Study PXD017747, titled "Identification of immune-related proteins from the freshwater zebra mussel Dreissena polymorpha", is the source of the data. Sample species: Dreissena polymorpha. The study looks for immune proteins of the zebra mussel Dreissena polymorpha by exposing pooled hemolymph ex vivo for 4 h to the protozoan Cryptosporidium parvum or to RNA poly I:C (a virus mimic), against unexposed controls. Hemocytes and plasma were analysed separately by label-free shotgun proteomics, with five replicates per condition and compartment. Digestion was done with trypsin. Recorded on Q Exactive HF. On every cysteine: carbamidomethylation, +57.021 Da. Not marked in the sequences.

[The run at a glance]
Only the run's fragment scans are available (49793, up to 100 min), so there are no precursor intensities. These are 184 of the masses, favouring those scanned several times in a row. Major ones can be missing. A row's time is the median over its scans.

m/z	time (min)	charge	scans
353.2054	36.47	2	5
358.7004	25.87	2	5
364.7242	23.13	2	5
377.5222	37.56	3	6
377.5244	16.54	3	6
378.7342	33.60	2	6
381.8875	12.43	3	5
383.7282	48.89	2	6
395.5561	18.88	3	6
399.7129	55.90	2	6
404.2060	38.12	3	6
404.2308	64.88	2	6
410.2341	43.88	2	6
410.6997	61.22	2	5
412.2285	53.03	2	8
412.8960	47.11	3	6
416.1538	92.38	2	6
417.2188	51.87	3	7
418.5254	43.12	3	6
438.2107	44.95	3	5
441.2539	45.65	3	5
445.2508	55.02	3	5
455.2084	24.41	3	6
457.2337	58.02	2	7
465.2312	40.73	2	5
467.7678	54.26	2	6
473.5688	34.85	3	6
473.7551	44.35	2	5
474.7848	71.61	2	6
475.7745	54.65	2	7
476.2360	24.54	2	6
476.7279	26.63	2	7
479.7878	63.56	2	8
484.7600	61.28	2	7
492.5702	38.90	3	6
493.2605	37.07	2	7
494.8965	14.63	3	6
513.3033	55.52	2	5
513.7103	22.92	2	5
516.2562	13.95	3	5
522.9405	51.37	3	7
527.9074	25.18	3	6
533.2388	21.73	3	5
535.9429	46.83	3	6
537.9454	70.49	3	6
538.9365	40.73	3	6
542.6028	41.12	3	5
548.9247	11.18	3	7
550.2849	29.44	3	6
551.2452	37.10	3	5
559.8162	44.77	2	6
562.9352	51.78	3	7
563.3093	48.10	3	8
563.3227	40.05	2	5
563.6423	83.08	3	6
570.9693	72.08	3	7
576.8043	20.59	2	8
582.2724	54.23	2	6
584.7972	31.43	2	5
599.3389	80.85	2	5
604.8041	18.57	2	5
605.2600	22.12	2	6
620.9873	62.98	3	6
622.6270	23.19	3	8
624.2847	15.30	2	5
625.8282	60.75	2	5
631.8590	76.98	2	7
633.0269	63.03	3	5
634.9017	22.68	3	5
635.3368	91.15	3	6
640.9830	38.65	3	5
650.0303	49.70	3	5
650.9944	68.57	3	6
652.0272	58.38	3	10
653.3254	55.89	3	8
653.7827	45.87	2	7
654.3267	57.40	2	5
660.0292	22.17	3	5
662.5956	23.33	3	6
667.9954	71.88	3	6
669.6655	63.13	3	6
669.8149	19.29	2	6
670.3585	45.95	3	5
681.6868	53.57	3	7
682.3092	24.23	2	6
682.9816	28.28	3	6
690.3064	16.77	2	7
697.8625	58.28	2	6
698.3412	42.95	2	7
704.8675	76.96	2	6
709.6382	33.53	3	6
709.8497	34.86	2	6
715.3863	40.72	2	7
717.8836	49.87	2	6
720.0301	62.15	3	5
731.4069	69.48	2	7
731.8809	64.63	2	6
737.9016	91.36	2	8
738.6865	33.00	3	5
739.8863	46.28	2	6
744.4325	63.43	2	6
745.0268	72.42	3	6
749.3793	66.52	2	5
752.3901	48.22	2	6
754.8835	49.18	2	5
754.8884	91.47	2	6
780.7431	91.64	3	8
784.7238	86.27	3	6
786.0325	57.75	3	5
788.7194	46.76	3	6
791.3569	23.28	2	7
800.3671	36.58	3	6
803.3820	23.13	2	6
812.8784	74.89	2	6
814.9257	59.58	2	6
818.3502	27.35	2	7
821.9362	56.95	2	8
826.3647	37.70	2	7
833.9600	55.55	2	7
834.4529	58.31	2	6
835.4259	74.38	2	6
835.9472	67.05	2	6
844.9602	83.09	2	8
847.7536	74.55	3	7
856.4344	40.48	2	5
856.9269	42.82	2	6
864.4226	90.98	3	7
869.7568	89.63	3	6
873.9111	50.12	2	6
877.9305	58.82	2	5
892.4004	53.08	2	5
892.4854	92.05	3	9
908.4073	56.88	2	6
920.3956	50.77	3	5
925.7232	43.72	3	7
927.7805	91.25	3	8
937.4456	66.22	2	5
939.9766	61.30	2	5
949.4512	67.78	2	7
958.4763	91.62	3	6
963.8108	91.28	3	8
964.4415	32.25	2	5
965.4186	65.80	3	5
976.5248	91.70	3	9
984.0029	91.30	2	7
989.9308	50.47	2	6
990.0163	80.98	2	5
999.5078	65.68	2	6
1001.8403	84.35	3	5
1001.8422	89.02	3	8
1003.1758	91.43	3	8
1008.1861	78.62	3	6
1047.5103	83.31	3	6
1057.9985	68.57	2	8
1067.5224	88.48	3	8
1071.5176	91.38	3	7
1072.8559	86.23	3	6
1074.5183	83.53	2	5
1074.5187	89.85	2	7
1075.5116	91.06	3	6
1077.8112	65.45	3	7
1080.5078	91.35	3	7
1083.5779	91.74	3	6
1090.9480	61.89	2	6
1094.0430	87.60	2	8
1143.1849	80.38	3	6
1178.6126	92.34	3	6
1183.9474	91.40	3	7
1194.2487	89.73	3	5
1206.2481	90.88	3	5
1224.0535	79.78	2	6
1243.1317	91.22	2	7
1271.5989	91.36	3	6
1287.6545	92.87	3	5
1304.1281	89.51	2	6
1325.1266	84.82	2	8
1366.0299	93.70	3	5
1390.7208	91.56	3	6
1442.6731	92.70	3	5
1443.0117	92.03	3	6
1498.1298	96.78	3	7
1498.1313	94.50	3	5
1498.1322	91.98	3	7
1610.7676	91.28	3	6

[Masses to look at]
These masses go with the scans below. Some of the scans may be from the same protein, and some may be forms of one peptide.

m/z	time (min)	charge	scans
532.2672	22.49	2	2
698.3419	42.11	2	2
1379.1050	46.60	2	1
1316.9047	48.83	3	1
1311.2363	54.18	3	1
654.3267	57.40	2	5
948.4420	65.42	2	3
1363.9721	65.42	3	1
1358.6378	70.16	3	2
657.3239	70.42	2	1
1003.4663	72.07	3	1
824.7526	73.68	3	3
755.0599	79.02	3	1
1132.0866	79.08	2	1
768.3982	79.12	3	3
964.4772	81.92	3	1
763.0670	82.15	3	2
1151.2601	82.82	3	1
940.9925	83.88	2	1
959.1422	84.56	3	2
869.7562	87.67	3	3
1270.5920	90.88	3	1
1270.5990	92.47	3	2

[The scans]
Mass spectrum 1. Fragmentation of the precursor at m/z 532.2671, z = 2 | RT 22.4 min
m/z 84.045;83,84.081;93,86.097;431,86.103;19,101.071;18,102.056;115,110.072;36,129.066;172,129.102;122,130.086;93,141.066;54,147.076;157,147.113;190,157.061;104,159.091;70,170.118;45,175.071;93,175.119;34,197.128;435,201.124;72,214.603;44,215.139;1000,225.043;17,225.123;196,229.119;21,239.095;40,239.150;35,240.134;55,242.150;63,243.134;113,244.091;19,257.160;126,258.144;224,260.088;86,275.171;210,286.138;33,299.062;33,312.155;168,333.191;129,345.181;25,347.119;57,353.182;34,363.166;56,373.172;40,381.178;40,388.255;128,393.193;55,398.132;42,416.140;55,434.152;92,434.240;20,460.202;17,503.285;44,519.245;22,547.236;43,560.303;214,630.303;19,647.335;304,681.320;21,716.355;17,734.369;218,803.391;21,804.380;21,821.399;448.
Peak annotations:
147.113: y1
275.171: y2
388.255: y3
503.285: y4
560.303: y5
647.335: y6
734.369: y7
821.399: y8
243.134: b2
129.102: y1-H2O
130.086: y1-NH3
257.160: y2-H2O
258.144: y2-NH3
630.303: y6-NH3
716.355: y7-H2O
803.391: y8-H2O
804.380: y8-NH3
225.123: b2-H2O
312.155: b3-H2O
102.056: a1
215.139: a2
147.076: internal SS-CO
157.061: internal SS-H2O
175.071: internal SS
201.124: internal LS
229.119: internal DI
242.150: internal IQ
260.088: internal SGD
286.138: internal GDI
347.119: internal SSGD
373.172: internal SGDI
84.045: imm(E-H2O)
84.081: imm(K-NH3)
86.097: imm(L/I)
101.071: imm(Q)
Likeliest peptide: ELSSSGDIQK
P(correct): 99%
Source protein: Uncharacterized protein (DPMN_108189, A0A9D4QKP6)

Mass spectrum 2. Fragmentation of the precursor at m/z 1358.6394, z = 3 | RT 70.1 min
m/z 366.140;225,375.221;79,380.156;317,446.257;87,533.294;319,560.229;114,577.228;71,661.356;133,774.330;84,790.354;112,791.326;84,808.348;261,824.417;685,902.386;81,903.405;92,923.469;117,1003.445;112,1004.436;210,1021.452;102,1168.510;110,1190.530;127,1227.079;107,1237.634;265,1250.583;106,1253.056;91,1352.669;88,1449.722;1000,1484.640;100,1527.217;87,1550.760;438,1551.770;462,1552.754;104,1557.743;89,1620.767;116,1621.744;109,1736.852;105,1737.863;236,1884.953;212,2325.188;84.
Peak annotations:
375.221: y3
446.257: y4
533.294: y5
661.356: y6
824.417: y7
923.469: y8
1237.634: y11
1352.669: y12
1449.722: y13
1550.760: y14
1736.852: y16
808.348: b8
1021.452: b10
1620.767: b15
1168.510: b22++
577.228: b6-H2O
791.326: b8-NH3
1003.445: b10-H2O
1004.436: b10-NH3
1253.056: b24-NH3++
1551.770: y14 iso1
1737.863: y16 iso1
Likeliest peptide: TFSGDSNVNVEVKQDGGGEHMFSVTPDNSLVYQSADLK as its M+2 isotope
P(correct): 90%
Source protein: Uncharacterized protein (DPMN_108189, A0A9D4QKP6)

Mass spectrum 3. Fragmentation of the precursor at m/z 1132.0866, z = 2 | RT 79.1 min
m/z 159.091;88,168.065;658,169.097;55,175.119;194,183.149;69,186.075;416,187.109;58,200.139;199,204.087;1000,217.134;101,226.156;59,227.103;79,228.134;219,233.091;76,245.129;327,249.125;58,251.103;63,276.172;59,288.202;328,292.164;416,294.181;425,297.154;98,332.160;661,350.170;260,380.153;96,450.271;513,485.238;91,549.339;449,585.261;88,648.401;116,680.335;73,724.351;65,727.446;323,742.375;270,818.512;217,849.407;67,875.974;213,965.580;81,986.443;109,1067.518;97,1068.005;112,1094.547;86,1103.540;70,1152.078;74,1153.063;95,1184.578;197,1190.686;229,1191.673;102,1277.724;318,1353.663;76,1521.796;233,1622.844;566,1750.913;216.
Peak annotations:
294.181: y2
450.271: y4
549.339: y5
648.401: y6
818.512: y8
965.580: y9
1190.686: y12
1277.724: y13
1521.796: y15
1622.844: y16
875.974: y17++
251.103: b2
350.170: b3
742.375: b6
986.443: b8
276.172: y2-H2O
233.091: b2-H2O
332.160: b3-H2O
849.407: b16-NH3++
169.097: internal PA
187.109: internal SV
292.164: internal YK
Likeliest peptide: YSVYKTEDSGPAFGLVVGVFK
P(correct): 99%
Source protein: Uncharacterized protein (DPMN_108189, A0A9D4QKP6)

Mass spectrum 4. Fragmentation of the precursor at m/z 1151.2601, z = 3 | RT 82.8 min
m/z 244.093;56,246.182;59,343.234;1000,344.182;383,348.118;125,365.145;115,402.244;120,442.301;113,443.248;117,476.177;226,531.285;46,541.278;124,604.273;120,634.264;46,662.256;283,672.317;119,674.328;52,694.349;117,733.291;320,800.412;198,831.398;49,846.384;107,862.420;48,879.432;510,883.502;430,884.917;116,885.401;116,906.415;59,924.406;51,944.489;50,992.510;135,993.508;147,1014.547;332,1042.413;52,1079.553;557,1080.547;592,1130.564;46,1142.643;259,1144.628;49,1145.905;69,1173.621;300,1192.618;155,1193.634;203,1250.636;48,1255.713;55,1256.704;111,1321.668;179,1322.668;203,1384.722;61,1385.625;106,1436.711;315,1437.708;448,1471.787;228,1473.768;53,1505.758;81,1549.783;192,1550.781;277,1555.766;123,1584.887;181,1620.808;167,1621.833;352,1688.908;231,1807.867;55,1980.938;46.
Peak annotations:
246.182: y2
343.234: y3
442.301: y4
883.502: y8
1014.547: y9
1142.643: y10
1255.713: y11
1471.787: y13
1584.887: y14
344.182: b3
443.248: b4
674.328: b6
924.406: b8
1436.711: b13
884.917: b16++
1980.938: b18
1505.758: b27++
906.415: b8-H2O
541.278: internal PTGWV
1437.708: b13 iso1
Likeliest peptide: TLEVCASYLKDGVSNMVISEIKMPTGWVPVK
P(correct): 99%
Source protein: Uncharacterized protein (DPMN_108189, A0A9D4QKP6)

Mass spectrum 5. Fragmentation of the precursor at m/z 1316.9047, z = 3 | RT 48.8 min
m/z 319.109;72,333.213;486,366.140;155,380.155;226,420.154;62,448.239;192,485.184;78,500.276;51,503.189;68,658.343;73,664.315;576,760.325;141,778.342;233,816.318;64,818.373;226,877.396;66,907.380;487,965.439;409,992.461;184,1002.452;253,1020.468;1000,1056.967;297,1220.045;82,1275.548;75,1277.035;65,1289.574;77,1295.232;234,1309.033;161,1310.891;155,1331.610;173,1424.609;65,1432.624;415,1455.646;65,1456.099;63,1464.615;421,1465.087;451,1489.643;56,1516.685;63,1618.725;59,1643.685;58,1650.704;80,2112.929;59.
Peak annotations:
333.213: y3
448.239: y4
664.315: y6
965.439: y9
2112.929: y18
1056.967: y18++
1309.033: y23++
1464.615: y26++
420.154: b4
778.342: b7
907.380: b8
1020.468: b9
1331.610: b12
1516.685: b14
1277.035: y23-CH4SO++
1432.624: y26-CH4SO++
1456.099: y26-NH3++
503.189: b5-H2O
760.325: b7-H2O
1002.452: b9-H2O
1295.232: parent-CH4SO+++
1310.891: parent-NH3+++
319.109: internal TCG
Likeliest peptide: TTCGTKEEIPVDNAGM[Oxidation]DCSIVQCREDSVDSEDSVK as its M+1 isotope
P(correct): 90%
Source protein: Uncharacterized protein (DPMN_108189, A0A9D4QKP6)

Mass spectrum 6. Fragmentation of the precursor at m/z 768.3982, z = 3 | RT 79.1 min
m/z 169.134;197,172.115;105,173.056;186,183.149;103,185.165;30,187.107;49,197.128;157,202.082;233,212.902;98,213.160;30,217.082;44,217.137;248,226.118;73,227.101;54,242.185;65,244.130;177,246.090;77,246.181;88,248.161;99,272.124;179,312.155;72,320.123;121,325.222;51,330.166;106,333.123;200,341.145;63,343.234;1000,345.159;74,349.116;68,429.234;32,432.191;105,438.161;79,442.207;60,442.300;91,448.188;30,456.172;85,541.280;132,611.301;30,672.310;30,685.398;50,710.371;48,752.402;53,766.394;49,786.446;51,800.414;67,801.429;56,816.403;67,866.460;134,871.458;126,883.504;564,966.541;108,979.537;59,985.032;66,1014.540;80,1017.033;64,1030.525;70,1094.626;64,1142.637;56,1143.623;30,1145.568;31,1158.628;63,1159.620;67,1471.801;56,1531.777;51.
Compared with scan 4, the neutral mass is about 1148.59 Da lighter. The peaks in common include scan 4's y2, y3, y4, y8, y9, y10 and y13.
Peak annotations:
246.181: y2
343.234: y3
442.300: y4
685.398: y6
786.446: y7
883.504: y8
1014.540: y9
1142.637: y10
1471.801: y13
173.056: b2
272.124: b3
325.222: y3-H2O
341.145: b4-H2O
456.172: b5-NH3
244.130: a3
169.134: internal VP-CO
185.165: internal VI-CO
187.107: internal VS
197.128: internal VP
202.082: internal SN
213.160: internal VI
217.082: internal SE
242.185: internal IK
312.155: internal ISE-H2O
330.166: internal ISE
349.116: internal SNM[Oxidation]
429.234: internal VISE
442.207: internal PTGW
448.188: internal VSNM[Oxidation]
541.280: internal PTGWV
Likeliest peptide: DGVSNM[Oxidation]VISEIKMPTGWVPVK
P(correct): 90%
Also possible: DGVSNMVISEIKM[Oxidation]PTGWVPVK (prob. 5%)
Same sequence; the site is what is uncertain.
Source protein: Uncharacterized protein (DPMN_108189, A0A9D4QKP6)

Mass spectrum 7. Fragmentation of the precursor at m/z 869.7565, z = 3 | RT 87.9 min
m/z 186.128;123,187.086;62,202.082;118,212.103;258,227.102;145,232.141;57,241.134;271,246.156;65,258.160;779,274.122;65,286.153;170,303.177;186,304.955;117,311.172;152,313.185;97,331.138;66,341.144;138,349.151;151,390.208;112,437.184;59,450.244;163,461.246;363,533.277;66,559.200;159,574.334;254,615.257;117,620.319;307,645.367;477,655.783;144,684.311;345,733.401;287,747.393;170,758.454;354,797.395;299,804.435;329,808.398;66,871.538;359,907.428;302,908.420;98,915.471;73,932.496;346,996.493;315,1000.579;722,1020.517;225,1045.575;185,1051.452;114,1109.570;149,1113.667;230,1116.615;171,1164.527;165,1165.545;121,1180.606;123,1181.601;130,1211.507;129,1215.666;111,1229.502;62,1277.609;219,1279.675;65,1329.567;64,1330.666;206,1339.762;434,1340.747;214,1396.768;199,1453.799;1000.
Peak annotations:
246.156: y2
303.177: y3
450.244: y4
684.311: y6
797.395: y7
996.493: y9
1109.570: y10
1180.606: y11
1279.675: y12
202.082: b2
349.151: b3
1229.502: b12
286.153: y3-NH3
533.277: y5-CH4SO
733.401: y7-CH4SO
804.435: y8-CH4SO
932.496: y9-CH4SO
1045.575: y10-CH4SO
1116.615: y11-CH4SO
331.138: b3-H2O
1211.507: b12-H2O
1181.601: y11 iso1
Likeliest peptide: NSFGGFSSTQDTVVALQALSM[Oxidation]FGAR
P(correct): 99%
Source protein: Uncharacterized protein (DPMN_108189, A0A9D4QKP6)
Apparently also in the isolation window: WVGGPEIELIAIATGGR, 2+, precursor 869.98. Ions: y2 232.141, y4 390.208, y5 461.246, y7 645.367, y8 758.454, y9 871.538, y10 1000.579, y14 1396.768, y15 1453.799

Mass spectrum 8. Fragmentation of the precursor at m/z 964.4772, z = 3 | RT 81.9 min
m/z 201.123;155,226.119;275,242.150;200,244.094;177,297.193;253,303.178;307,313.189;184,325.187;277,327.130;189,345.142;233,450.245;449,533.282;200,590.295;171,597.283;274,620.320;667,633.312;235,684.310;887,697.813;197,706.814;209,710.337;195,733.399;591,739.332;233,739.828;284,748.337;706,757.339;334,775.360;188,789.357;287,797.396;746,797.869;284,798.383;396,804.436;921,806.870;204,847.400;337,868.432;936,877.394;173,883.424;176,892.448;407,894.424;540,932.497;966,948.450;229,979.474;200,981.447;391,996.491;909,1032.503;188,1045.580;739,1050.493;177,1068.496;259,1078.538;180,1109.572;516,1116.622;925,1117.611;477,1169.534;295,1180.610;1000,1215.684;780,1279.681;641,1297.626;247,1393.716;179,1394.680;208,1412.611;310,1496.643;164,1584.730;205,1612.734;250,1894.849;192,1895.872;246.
Against scan 7, the neutral mass is about 284.16 Da heavier. Shared peaks include scan 7's y3, y4, y6, y7, y9, y10, y11 and y12. Moved by the same mass: scan 7's b3 to 633.312 (b5 here).
Peak annotations:
303.178: y3
450.245: y4
597.283: y5
684.310: y6
797.396: y7
868.432: y8
996.491: y9
1109.572: y10
1180.610: y11
1279.681: y12
633.312: b5
894.424: b8
981.447: b9
1068.496: b10
1169.534: b11
1412.611: b13
706.814: b13++
757.339: b14++
1612.734: b15
806.870: b15++
948.450: b18++
533.282: y5-CH4SO
733.399: y7-CH4SO
804.436: y8-CH4SO
932.497: y9-CH4SO
979.474: y9-NH3
1045.580: y10-CH4SO
1215.684: y12-CH4SO
877.394: b8-NH3
697.813: b13-H2O++
1496.643: b14-NH3
748.337: b14-H2O++
797.869: b15-H2O++
847.400: b16-H2O++
883.424: b17-NH3++
1584.730: a15
201.123: internal TV
242.150: internal LQ
244.094: internal QD
313.189: internal ALQ
327.130: internal TQD-H2O
345.142: internal TQD
Likeliest peptide: QRNSFGGFSSTQDTVVALQALSM[Oxidation]FGAR
P(correct): 99%
Source protein: Uncharacterized protein (DPMN_108189, A0A9D4QKP6)

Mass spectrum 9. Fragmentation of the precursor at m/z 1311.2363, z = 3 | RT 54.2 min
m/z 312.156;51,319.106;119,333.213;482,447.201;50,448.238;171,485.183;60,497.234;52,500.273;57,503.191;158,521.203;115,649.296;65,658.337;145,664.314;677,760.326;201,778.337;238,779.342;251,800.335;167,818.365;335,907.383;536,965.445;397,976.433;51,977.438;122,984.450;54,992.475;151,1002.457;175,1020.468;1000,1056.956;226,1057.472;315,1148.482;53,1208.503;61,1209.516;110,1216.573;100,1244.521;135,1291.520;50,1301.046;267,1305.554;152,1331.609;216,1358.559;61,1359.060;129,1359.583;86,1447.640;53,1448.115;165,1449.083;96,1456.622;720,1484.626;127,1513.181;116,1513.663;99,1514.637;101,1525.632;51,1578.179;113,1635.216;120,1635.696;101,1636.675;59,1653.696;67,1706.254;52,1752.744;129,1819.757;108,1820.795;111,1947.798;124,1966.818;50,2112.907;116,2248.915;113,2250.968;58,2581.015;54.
Peak annotations:
333.213: y3
448.238: y4
664.314: y6
779.342: y7
965.445: y9
1209.516: y11
1525.632: y13
1653.696: y14
1752.744: y15
2112.907: y18
1056.956: y18++
1208.503: y21++
1301.046: y23++
1358.559: y24++
1456.622: y26++
1513.181: y27++
1706.254: y30++
521.203: b5
649.296: b6
778.337: b7
907.383: b8
1020.468: b9
1216.573: b11
1331.609: b12
1819.757: b17
1635.696: y14-H2O
1636.675: y14-NH3
1448.115: y26-NH3++
503.191: b5-H2O
760.326: b7-H2O
1002.457: b9-H2O
992.475: a9
1305.554: parent-NH3+++
312.156: internal PVD
319.106: internal TCG
447.201: internal CGTK
497.234: internal PVDNA
500.273: internal KEEI
1359.060: y24++ iso1
Likeliest peptide: TTCGTKEEIPVDNAGMDCSIVQCREDSVDSEDSVK
P(correct): 99%
Source protein: Uncharacterized protein (DPMN_108189, A0A9D4QKP6)

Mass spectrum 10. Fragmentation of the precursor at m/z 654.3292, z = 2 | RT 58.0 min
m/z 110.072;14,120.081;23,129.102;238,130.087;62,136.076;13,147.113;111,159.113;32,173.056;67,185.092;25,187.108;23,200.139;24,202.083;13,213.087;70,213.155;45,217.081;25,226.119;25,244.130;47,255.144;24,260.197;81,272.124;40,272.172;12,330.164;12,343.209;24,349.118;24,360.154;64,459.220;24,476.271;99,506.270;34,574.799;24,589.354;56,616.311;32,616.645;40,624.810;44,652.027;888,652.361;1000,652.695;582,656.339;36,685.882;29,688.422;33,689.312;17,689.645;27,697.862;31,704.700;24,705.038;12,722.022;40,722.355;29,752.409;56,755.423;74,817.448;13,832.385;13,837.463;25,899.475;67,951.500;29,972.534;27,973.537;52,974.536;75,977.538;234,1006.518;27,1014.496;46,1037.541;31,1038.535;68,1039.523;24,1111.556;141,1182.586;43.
Compared with scan 6, this peptide measures about 995.53 Da lighter. The peaks in common include that scan's b2 and b3. Moved by the same mass: that scan's y10 to 147.113 (y1 here), y13 to 476.271 (y4 here).
Peak annotations:
147.113: y1
260.197: y2
476.271: y4
589.354: y5
688.422: y6
173.056: b2
272.124: b3
832.385: b8
129.102: y1-H2O
130.087: y1-NH3
817.448: y7-H2O
972.534: y9-CH4SO
244.130: a3
Likeliest peptide: DGVSNM[Oxidation]VISEIK
P(correct): 90%
Source protein: Uncharacterized protein (DPMN_108189, A0A9D4QKP6)

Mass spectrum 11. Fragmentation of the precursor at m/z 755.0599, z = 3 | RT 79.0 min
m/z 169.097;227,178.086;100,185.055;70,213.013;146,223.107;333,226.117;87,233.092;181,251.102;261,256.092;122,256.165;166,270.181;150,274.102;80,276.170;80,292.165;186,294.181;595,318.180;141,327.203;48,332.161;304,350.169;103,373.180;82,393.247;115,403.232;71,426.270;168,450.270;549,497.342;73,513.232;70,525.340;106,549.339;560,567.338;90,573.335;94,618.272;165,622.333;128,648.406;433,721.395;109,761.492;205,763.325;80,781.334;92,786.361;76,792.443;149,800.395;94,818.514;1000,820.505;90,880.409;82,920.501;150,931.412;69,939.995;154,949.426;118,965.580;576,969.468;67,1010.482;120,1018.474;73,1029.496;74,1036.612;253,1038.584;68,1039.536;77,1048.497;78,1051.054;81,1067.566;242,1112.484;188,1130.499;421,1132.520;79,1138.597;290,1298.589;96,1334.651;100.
Same neutral mass as scan 3, in a different charge state and at about the same time. Recurring here: scan 3's b2, b3, y2, y4, y5, y6, y8 and y9.
Peak annotations:
294.181: y2
393.247: y3
450.270: y4
549.339: y5
648.406: y6
761.492: y7
818.514: y8
965.580: y9
1036.612: y10
567.338: y11++
251.102: b2
350.169: b3
513.232: b4
1130.499: b10
1298.589: b12
276.170: y2-H2O
233.092: b2-H2O
332.161: b3-H2O
1112.484: b10-H2O
223.107: a2
169.097: internal PA
226.117: internal GPA
256.165: internal VVG
270.181: internal GLV
292.165: internal YK
318.180: internal FGL
403.232: internal VGVF
Likeliest peptide: YSVYKTEDSGPAFGLVVGVFK
P(correct): 99%
Source protein: Uncharacterized protein (DPMN_108189, A0A9D4QKP6)

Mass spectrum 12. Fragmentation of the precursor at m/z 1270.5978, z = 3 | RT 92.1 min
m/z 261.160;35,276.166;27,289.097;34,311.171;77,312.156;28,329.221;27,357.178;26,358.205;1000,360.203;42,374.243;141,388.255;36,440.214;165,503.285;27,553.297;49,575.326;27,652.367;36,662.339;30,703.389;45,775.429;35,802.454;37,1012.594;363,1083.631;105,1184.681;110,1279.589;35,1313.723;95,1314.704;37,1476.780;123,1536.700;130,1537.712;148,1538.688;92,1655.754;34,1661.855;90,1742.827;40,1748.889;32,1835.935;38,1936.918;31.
Peak annotations:
276.166: y2
575.326: y4
703.389: y5
802.454: y6
1012.594: y8
1083.631: y9
1184.681: y10
1313.723: y11
1476.780: y12
1661.855: y15
1748.889: y16
1835.935: y17
1279.589: b12
Likeliest peptide: APSAEIEM[Oxidation]TAYVMMSMLTSSGGAYETAPIVQWLTR as its M+1 isotope
P(correct): 75%
Source protein: Uncharacterized protein (DPMN_108189, A0A9D4QKP6), if the peptide is right

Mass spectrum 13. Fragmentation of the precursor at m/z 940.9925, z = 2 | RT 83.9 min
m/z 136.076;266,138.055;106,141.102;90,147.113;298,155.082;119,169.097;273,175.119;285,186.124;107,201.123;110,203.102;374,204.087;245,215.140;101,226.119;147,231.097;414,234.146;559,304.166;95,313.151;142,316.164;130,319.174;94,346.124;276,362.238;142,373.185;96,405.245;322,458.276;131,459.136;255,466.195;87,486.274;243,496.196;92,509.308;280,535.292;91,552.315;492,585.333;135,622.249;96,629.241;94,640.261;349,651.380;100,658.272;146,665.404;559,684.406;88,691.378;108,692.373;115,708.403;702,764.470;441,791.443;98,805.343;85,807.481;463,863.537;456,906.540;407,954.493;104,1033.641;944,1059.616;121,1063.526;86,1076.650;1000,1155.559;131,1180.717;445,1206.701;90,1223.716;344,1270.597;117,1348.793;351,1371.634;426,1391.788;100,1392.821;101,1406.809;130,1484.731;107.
Peak annotations:
147.113: y1
234.146: y2
405.245: y3
552.315: y4
651.380: y5
708.403: y6
807.481: y7
906.540: y8
1076.650: y10
1223.716: y11
1391.788: y13
231.097: b2
346.124: b3
658.272: b7
805.343: b8
535.292: y4-NH3
691.378: y6-NH3
1059.616: y10-NH3
1206.701: y11-NH3
640.261: b7-H2O
1155.559: b12-H2O
203.102: a2
141.102: internal PA-CO
155.082: internal GP
169.097: internal PA
226.119: internal GPA
304.166: internal GVF
313.151: internal SGPA
316.164: internal PAF
319.174: internal FK[Carbamyl]
373.185: internal GPAF
486.274: internal PAFGL
Likeliest peptide: TEDSGPAFGLVVGVFK[Carbamyl]SK
P(correct): 90%
Source protein: Uncharacterized protein (DPMN_108189, A0A9D4QKP6)

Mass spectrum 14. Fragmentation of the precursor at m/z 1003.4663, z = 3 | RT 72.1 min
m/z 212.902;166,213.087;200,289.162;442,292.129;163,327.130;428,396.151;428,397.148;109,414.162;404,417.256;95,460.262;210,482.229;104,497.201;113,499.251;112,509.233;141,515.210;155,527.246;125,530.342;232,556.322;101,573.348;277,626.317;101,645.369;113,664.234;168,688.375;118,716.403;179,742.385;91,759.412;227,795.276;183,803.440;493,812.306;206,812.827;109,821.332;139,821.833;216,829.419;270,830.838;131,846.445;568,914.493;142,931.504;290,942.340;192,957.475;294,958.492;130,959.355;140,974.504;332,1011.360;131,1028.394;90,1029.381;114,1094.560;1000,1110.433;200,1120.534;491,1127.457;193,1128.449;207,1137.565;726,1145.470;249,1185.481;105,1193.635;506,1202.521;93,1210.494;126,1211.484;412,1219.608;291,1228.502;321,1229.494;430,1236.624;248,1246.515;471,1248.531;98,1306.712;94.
Peak annotations: nothing assigned
Likeliest peptide: no confident match

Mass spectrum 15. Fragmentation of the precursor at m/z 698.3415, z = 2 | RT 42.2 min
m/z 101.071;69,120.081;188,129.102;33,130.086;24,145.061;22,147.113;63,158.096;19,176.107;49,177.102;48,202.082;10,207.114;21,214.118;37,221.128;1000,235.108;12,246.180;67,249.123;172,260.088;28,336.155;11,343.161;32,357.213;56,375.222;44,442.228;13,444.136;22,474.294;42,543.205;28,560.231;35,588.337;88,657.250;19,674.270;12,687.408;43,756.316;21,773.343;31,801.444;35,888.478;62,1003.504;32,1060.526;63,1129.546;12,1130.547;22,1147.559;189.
Peak annotations:
147.113: y1
246.180: y2
375.222: y3
474.294: y4
588.337: y5
687.408: y6
801.444: y7
888.478: y8
1003.504: y9
1060.526: y10
1147.559: y11
249.123: b2
336.155: b3
129.102: y1-H2O
130.086: y1-NH3
357.213: y3-H2O
1129.546: y11-H2O
221.128: a2
145.061: internal SG
202.082: internal SN
207.114: internal FS-CO
214.118: internal NV
235.108: internal FS
260.088: internal SGD
343.161: internal NVE
442.228: internal VNVE
120.081: imm(F)
Likeliest peptide: TFSGDSNVNVEVK
P(correct): 99%
Source protein: Uncharacterized protein (DPMN_108189, A0A9D4QKP6)

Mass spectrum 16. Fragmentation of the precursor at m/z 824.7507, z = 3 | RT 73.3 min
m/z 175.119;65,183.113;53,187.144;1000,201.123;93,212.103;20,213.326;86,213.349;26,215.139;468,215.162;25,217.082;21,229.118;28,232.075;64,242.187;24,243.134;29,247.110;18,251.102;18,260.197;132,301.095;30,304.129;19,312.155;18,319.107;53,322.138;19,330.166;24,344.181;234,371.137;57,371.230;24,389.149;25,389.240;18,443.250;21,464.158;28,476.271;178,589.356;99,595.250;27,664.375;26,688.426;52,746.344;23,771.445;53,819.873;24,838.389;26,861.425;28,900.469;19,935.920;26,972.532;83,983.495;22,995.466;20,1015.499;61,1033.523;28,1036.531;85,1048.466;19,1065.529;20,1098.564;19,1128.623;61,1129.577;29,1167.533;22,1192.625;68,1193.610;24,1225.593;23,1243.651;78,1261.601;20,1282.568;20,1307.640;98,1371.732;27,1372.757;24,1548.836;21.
Compared with scan 10, this peptide measures about 1164.59 Da heavier. Shared peaks include scan 10's y2, y4, y5 and y6.
Peak annotations:
260.197: y2
389.240: y3
476.271: y4
589.356: y5
688.426: y6
1036.531: y9
1192.625: y11
1307.640: y12
1548.836: y14
1015.499: y18++
215.139: b2
344.181: b3
443.250: b4
242.187: y2-H2O
371.230: y3-H2O
972.532: y9-CH4SO
1128.623: y11-CH4SO
1243.651: y12-CH4SO
983.495: y18-CH4SO++
187.144: a2
183.113: internal IS-H2O
201.123: internal IS
217.082: internal SE
229.118: internal EV
232.075: internal CA
243.134: internal LE
247.110: internal M[Oxidation]V
251.102: internal SY
301.095: internal CAS-H2O
304.129: internal ASY-H2O
312.155: internal ISE-H2O
319.107: internal CAS
322.138: internal ASY
330.166: internal ISE
371.137: internal EVC-H2O
389.149: internal EVC
Likeliest peptide: TLEVCASYLKDGVSNM[Oxidation]VISEIK
P(correct): 99%
Source protein: Uncharacterized protein (DPMN_108189, A0A9D4QKP6)

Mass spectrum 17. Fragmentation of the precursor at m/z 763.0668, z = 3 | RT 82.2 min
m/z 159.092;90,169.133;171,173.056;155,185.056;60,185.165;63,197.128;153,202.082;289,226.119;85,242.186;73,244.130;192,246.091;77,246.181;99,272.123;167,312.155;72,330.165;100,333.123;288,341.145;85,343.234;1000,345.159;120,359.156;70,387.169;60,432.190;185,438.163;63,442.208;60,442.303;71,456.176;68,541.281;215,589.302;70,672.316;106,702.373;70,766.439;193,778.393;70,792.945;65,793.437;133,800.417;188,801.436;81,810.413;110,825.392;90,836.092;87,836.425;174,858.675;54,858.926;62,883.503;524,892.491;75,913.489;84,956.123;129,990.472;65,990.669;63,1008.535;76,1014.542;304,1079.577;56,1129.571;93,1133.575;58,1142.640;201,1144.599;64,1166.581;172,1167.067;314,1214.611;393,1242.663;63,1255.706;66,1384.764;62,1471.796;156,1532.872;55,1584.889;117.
Compared with scan 6, the neutral mass is about 15.99 Da lighter. The peaks in common include that scan's b3, y2, y3, y4, y8, y9, y10 and y13.
Peak annotations:
246.181: y2
343.234: y3
442.303: y4
883.503: y8
1014.542: y9
1142.640: y10
1384.764: y12
1471.796: y13
1584.889: y14
792.945: y14++
1008.535: y18++
173.056: b2
272.123: b3
359.156: b4
341.145: b4-H2O
456.176: b5-NH3
244.130: a3
169.133: internal VP-CO
197.128: internal VP
202.082: internal SN
242.186: internal IK
246.091: internal NM
312.155: internal ISE-H2O
330.165: internal ISE
333.123: internal SNM
345.159: internal NMV
387.169: internal MPTG
432.190: internal VSNM
442.208: internal PTGW
541.281: internal PTGWV
159.092: imm(W)
Likeliest peptide: DGVSNMVISEIKMPTGWVPVK
P(correct): 99%
Source protein: Uncharacterized protein (DPMN_108189, A0A9D4QKP6)

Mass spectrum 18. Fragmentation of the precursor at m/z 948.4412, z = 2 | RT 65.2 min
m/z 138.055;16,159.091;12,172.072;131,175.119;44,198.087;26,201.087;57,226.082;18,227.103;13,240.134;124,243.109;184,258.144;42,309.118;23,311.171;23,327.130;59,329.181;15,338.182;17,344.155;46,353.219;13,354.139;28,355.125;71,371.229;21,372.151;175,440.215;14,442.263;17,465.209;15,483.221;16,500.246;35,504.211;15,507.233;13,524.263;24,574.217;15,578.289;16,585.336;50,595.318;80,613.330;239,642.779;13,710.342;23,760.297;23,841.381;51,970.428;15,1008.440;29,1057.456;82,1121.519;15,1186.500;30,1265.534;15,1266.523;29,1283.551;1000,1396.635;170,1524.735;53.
Peak annotations:
175.119: y1
338.182: y2
524.263: y3
710.342: y4
841.381: y5
970.428: y6
1057.456: y7
1186.500: y8
1283.551: y9
1396.635: y10
1524.735: y11
172.072: b2
243.109: b3
372.151: b4
500.246: b5
613.330: b6
507.233: y3-NH3
1265.534: y9-H2O
1266.523: y9-NH3
226.082: b3-NH3
354.139: b4-H2O
355.125: b4-NH3
483.221: b5-NH3
595.318: b6-H2O
344.155: a4
585.336: a6
201.087: internal AE
227.103: internal PE
240.134: internal EK-H2O
258.144: internal EK
311.171: internal AEK-H2O
329.181: internal AEK
353.219: internal EKI-H2O
371.229: internal EKI
442.263: internal AEKI
574.217: internal PESEM
760.297: internal PESEMW
159.091: imm(W)
Likeliest peptide: GNAEKIPESEMWWYR
P(correct): 99%
Source protein: Uncharacterized protein (DPMN_108189, A0A9D4QKP6)

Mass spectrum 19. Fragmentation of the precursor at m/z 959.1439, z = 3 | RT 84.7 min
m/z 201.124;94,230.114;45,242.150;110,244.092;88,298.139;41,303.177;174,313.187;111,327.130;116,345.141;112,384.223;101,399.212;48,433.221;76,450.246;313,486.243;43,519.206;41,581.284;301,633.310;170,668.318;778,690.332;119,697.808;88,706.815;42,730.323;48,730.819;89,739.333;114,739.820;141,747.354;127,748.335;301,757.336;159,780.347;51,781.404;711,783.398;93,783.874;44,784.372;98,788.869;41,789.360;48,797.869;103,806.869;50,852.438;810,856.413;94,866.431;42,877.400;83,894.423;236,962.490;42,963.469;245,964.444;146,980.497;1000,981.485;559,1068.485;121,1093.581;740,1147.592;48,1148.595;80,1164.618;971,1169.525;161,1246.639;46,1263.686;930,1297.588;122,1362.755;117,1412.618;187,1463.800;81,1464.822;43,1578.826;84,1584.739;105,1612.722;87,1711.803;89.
Compared with scan 8, this peptide measures about 16.00 Da lighter. Shared peaks include that scan's b11, b13, b13++, b14++, b15, b15++, y3 and y4. Moved by the same mass: that scan's y5 to 581.284, y6 to 668.318, y7 to 781.404, y8 to 852.438, y9 to 980.497.
Peak annotations:
303.177: y3
450.246: y4
581.284: y5
668.318: y6
781.404: y7
852.438: y8
980.497: y9
1093.581: y10
1164.618: y11
1263.686: y12
1362.755: y13
1463.800: y14
1578.826: y15
399.212: b3
486.243: b4
633.310: b5
690.332: b6
747.354: b7
894.423: b8
1068.485: b10
1169.525: b11
1297.588: b12
1412.618: b13
706.815: b13++
757.336: b14++
1612.722: b15
806.869: b15++
1711.803: b16
856.413: b16++
433.221: y4-NH3
962.490: y9-H2O
963.469: y9-NH3
1147.592: y11-NH3
730.323: b7-NH3
877.400: b8-NH3
697.808: b13-H2O++
748.335: b14-H2O++
797.869: b15-H2O++
866.431: a8
1584.739: a15
201.124: internal TV
230.114: internal TQ
242.150: internal LQ
244.092: internal QD
313.187: internal ALQ
327.130: internal TQD-H2O
345.141: internal TQD
384.223: internal ALQA
Likeliest peptide: QRNSFGGFSSTQDTVVALQALSMFGAR
P(correct): 98%
Source protein: Uncharacterized protein (DPMN_108189, A0A9D4QKP6)

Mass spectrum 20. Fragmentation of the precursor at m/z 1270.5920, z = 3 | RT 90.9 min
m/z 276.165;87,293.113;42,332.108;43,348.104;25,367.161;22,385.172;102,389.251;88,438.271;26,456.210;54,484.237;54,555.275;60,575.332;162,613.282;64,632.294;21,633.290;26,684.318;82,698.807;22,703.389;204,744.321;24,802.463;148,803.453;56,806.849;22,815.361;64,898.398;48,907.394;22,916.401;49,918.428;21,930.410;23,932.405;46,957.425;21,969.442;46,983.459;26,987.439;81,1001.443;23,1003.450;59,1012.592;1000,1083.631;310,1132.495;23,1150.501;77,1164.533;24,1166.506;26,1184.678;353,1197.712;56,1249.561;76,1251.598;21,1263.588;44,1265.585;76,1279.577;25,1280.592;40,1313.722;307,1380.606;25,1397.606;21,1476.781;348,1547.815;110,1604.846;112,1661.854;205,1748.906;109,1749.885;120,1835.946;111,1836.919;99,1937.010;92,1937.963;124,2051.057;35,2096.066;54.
Peak annotations:
276.165: y2
389.251: y3
575.332: y4
703.389: y5
802.463: y6
1012.592: y8
1083.631: y9
1184.678: y10
1313.722: y11
1476.781: y12
1547.815: y13
1604.846: y14
1661.854: y15
1748.906: y16
1835.946: y17
1937.010: y18
456.210: b5
930.410: b9
1001.443: b10
1164.533: b11
1263.588: b12
983.459: b10-H2O
293.113: internal YE
385.172: internal PSAE
438.271: internal PIVQ
Likeliest peptide: APSAEIEMTAYVMMSM[Oxidation]LTSSGGAYETAPIVQWLTR as its M+1 isotope
P(correct): 40%
Also possible: APSAEIEMTAYVMM[Oxidation]SMLTSSGGAYETAPIVQWLTR as its M+1 isotope (prob. 25%); APSAEIEMTAYVM[Oxidation]MSMLTSSGGAYETAPIVQWLTR as its M+1 isotope (prob. 20%)
Same sequence; the site is what is uncertain.
Source protein: Uncharacterized protein (DPMN_108189, A0A9D4QKP6)

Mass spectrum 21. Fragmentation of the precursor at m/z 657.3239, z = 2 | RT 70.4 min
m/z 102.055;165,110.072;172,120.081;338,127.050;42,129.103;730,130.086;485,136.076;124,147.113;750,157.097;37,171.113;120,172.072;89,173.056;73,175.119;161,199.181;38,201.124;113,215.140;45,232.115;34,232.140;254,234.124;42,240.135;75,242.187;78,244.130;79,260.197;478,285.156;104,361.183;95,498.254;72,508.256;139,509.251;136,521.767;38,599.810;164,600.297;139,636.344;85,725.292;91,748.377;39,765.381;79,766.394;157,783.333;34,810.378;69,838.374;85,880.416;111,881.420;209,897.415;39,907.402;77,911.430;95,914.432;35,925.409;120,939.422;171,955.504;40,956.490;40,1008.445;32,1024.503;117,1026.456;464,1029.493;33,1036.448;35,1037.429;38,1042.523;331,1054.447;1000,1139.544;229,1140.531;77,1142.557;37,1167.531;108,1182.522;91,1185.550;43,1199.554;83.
Peak annotations: nothing assigned
Likeliest peptide: unassigned

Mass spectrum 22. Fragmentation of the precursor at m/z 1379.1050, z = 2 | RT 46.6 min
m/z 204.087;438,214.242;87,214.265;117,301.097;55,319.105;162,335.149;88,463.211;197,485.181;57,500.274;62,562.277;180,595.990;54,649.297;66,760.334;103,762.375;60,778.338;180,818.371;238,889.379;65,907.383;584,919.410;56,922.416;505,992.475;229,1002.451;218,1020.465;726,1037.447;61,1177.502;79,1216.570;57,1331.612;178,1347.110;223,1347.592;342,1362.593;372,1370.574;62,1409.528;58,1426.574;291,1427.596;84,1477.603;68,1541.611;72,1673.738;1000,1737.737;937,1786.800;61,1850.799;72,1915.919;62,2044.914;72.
Relative to scan 9, this peptide measures about 1174.49 Da lighter. Recurring here: that scan's b6, b7, b8, b9 and b12.
Peak annotations:
335.149: y2
463.211: y3
562.277: y4
922.416: y7
1037.447: y8
1426.574: y12
1541.611: y13
1737.737: y15
1850.799: y16
649.297: b6
778.338: b7
907.383: b8
1020.465: b9
1331.612: b12
1177.502: y10-CH4SO
1362.593: y12-CH4SO
1477.603: y13-CH4SO
1673.738: y15-CH4SO
2044.914: y18-CH4SO
760.334: b7-H2O
889.379: b8-H2O
1002.451: b9-H2O
992.475: a9
1370.574: parent-NH3++
301.097: internal TCG-H2O
319.105: internal TCG
500.274: internal KEEI
Likeliest peptide: TTCGTKEEIPVDNAGM[Oxidation]DCSIVQCR
P(correct): 90%
Source protein: Uncharacterized protein (DPMN_108189, A0A9D4QKP6)

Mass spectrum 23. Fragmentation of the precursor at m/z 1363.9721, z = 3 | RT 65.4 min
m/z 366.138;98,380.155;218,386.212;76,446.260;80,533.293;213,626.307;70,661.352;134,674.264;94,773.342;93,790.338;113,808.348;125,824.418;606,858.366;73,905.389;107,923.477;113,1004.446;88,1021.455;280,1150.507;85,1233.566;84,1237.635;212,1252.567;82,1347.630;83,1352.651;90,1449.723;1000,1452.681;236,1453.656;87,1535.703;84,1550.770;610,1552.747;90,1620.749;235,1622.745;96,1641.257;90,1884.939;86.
Peak annotations:
446.260: y4
533.293: y5
661.352: y6
824.418: y7
923.477: y8
1237.635: y11
1449.723: y13
1550.770: y14
808.348: b8
1021.455: b10
1150.507: b11
1620.749: b15
790.338: b8-H2O
Likeliest peptide: TFSGDSNVNVEVKQDGGGEHM[Oxidation]FSVTPDNSLVYQSADLK as its M+2 isotope
P(correct): 85%
Source protein: Uncharacterized protein (DPMN_108189, A0A9D4QKP6)

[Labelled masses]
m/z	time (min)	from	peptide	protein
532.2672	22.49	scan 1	ELSSSGDIQK	Uncharacterized protein (A0A9D4QKP6)
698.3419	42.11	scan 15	TFSGDSNVNVEVK	Uncharacterized protein (A0A9D4QKP6)
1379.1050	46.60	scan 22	TTCGTKEEIPVDNAGM[Oxidation]DCSIVQCR	Uncharacterized protein (A0A9D4QKP6)
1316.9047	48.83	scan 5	TTCGTKEEIPVDNAGM[Oxidation]DCSIVQCREDSVDSEDSVK as its M+1 isotope	Uncharacterized protein (A0A9D4QKP6)
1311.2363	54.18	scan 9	TTCGTKEEIPVDNAGMDCSIVQCREDSVDSEDSVK	Uncharacterized protein (A0A9D4QKP6)
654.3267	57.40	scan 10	DGVSNM[Oxidation]VISEIK	Uncharacterized protein (A0A9D4QKP6)
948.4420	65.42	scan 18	GNAEKIPESEMWWYR	Uncharacterized protein (A0A9D4QKP6)
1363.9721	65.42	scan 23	TFSGDSNVNVEVKQDGGGEHM[Oxidation]FSVTPDNSLVYQSADLK as its M+2 isotope	Uncharacterized protein (A0A9D4QKP6)
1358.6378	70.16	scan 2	TFSGDSNVNVEVKQDGGGEHMFSVTPDNSLVYQSADLK as its M+2 isotope	Uncharacterized protein (A0A9D4QKP6)
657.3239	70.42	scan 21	unknown	-
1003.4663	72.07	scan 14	unknown	-
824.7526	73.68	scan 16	TLEVCASYLKDGVSNM[Oxidation]VISEIK	Uncharacterized protein (A0A9D4QKP6)
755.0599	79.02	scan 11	YSVYKTEDSGPAFGLVVGVFK	Uncharacterized protein (A0A9D4QKP6)
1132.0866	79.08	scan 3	YSVYKTEDSGPAFGLVVGVFK	Uncharacterized protein (A0A9D4QKP6)
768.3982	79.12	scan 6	DGVSNM[Oxidation]VISEIKMPTGWVPVK (site uncertain)	Uncharacterized protein (A0A9D4QKP6)
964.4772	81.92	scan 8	QRNSFGGFSSTQDTVVALQALSM[Oxidation]FGAR	Uncharacterized protein (A0A9D4QKP6)
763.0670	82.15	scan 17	DGVSNMVISEIKMPTGWVPVK	Uncharacterized protein (A0A9D4QKP6)
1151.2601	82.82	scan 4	TLEVCASYLKDGVSNMVISEIKMPTGWVPVK	Uncharacterized protein (A0A9D4QKP6)
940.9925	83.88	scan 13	TEDSGPAFGLVVGVFK[Carbamyl]SK	Uncharacterized protein (A0A9D4QKP6)
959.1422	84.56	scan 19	QRNSFGGFSSTQDTVVALQALSMFGAR	Uncharacterized protein (A0A9D4QKP6)
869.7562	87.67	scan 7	NSFGGFSSTQDTVVALQALSM[Oxidation]FGAR	Uncharacterized protein (A0A9D4QKP6)
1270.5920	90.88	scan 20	APSAEIEMTAYVMMSM[Oxidation]LTSSGGAYETAPIVQWLTR as its M+1 isotope (site uncertain)	Uncharacterized protein (A0A9D4QKP6)
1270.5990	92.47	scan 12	APSAEIEM[Oxidation]TAYVMMSMLTSSGGAYETAPIVQWLTR as its M+1 isotope (uncertain)	Uncharacterized protein (A0A9D4QKP6), if the peptide is right

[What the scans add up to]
- Scans 1, 2, 3, 4, 5, 6, 7, 8, 9, 10, 11, 13, 15, 16, 17, 18, 19, 20, 22 and 23: 15 peptides of Uncharacterized protein (DPMN_108189, A0A9D4QKP6). These scans cover residues 554-668, 691-713, 723-753, 758-767 and 826-860 of its 1010 residues. Scan 12 may belong here too.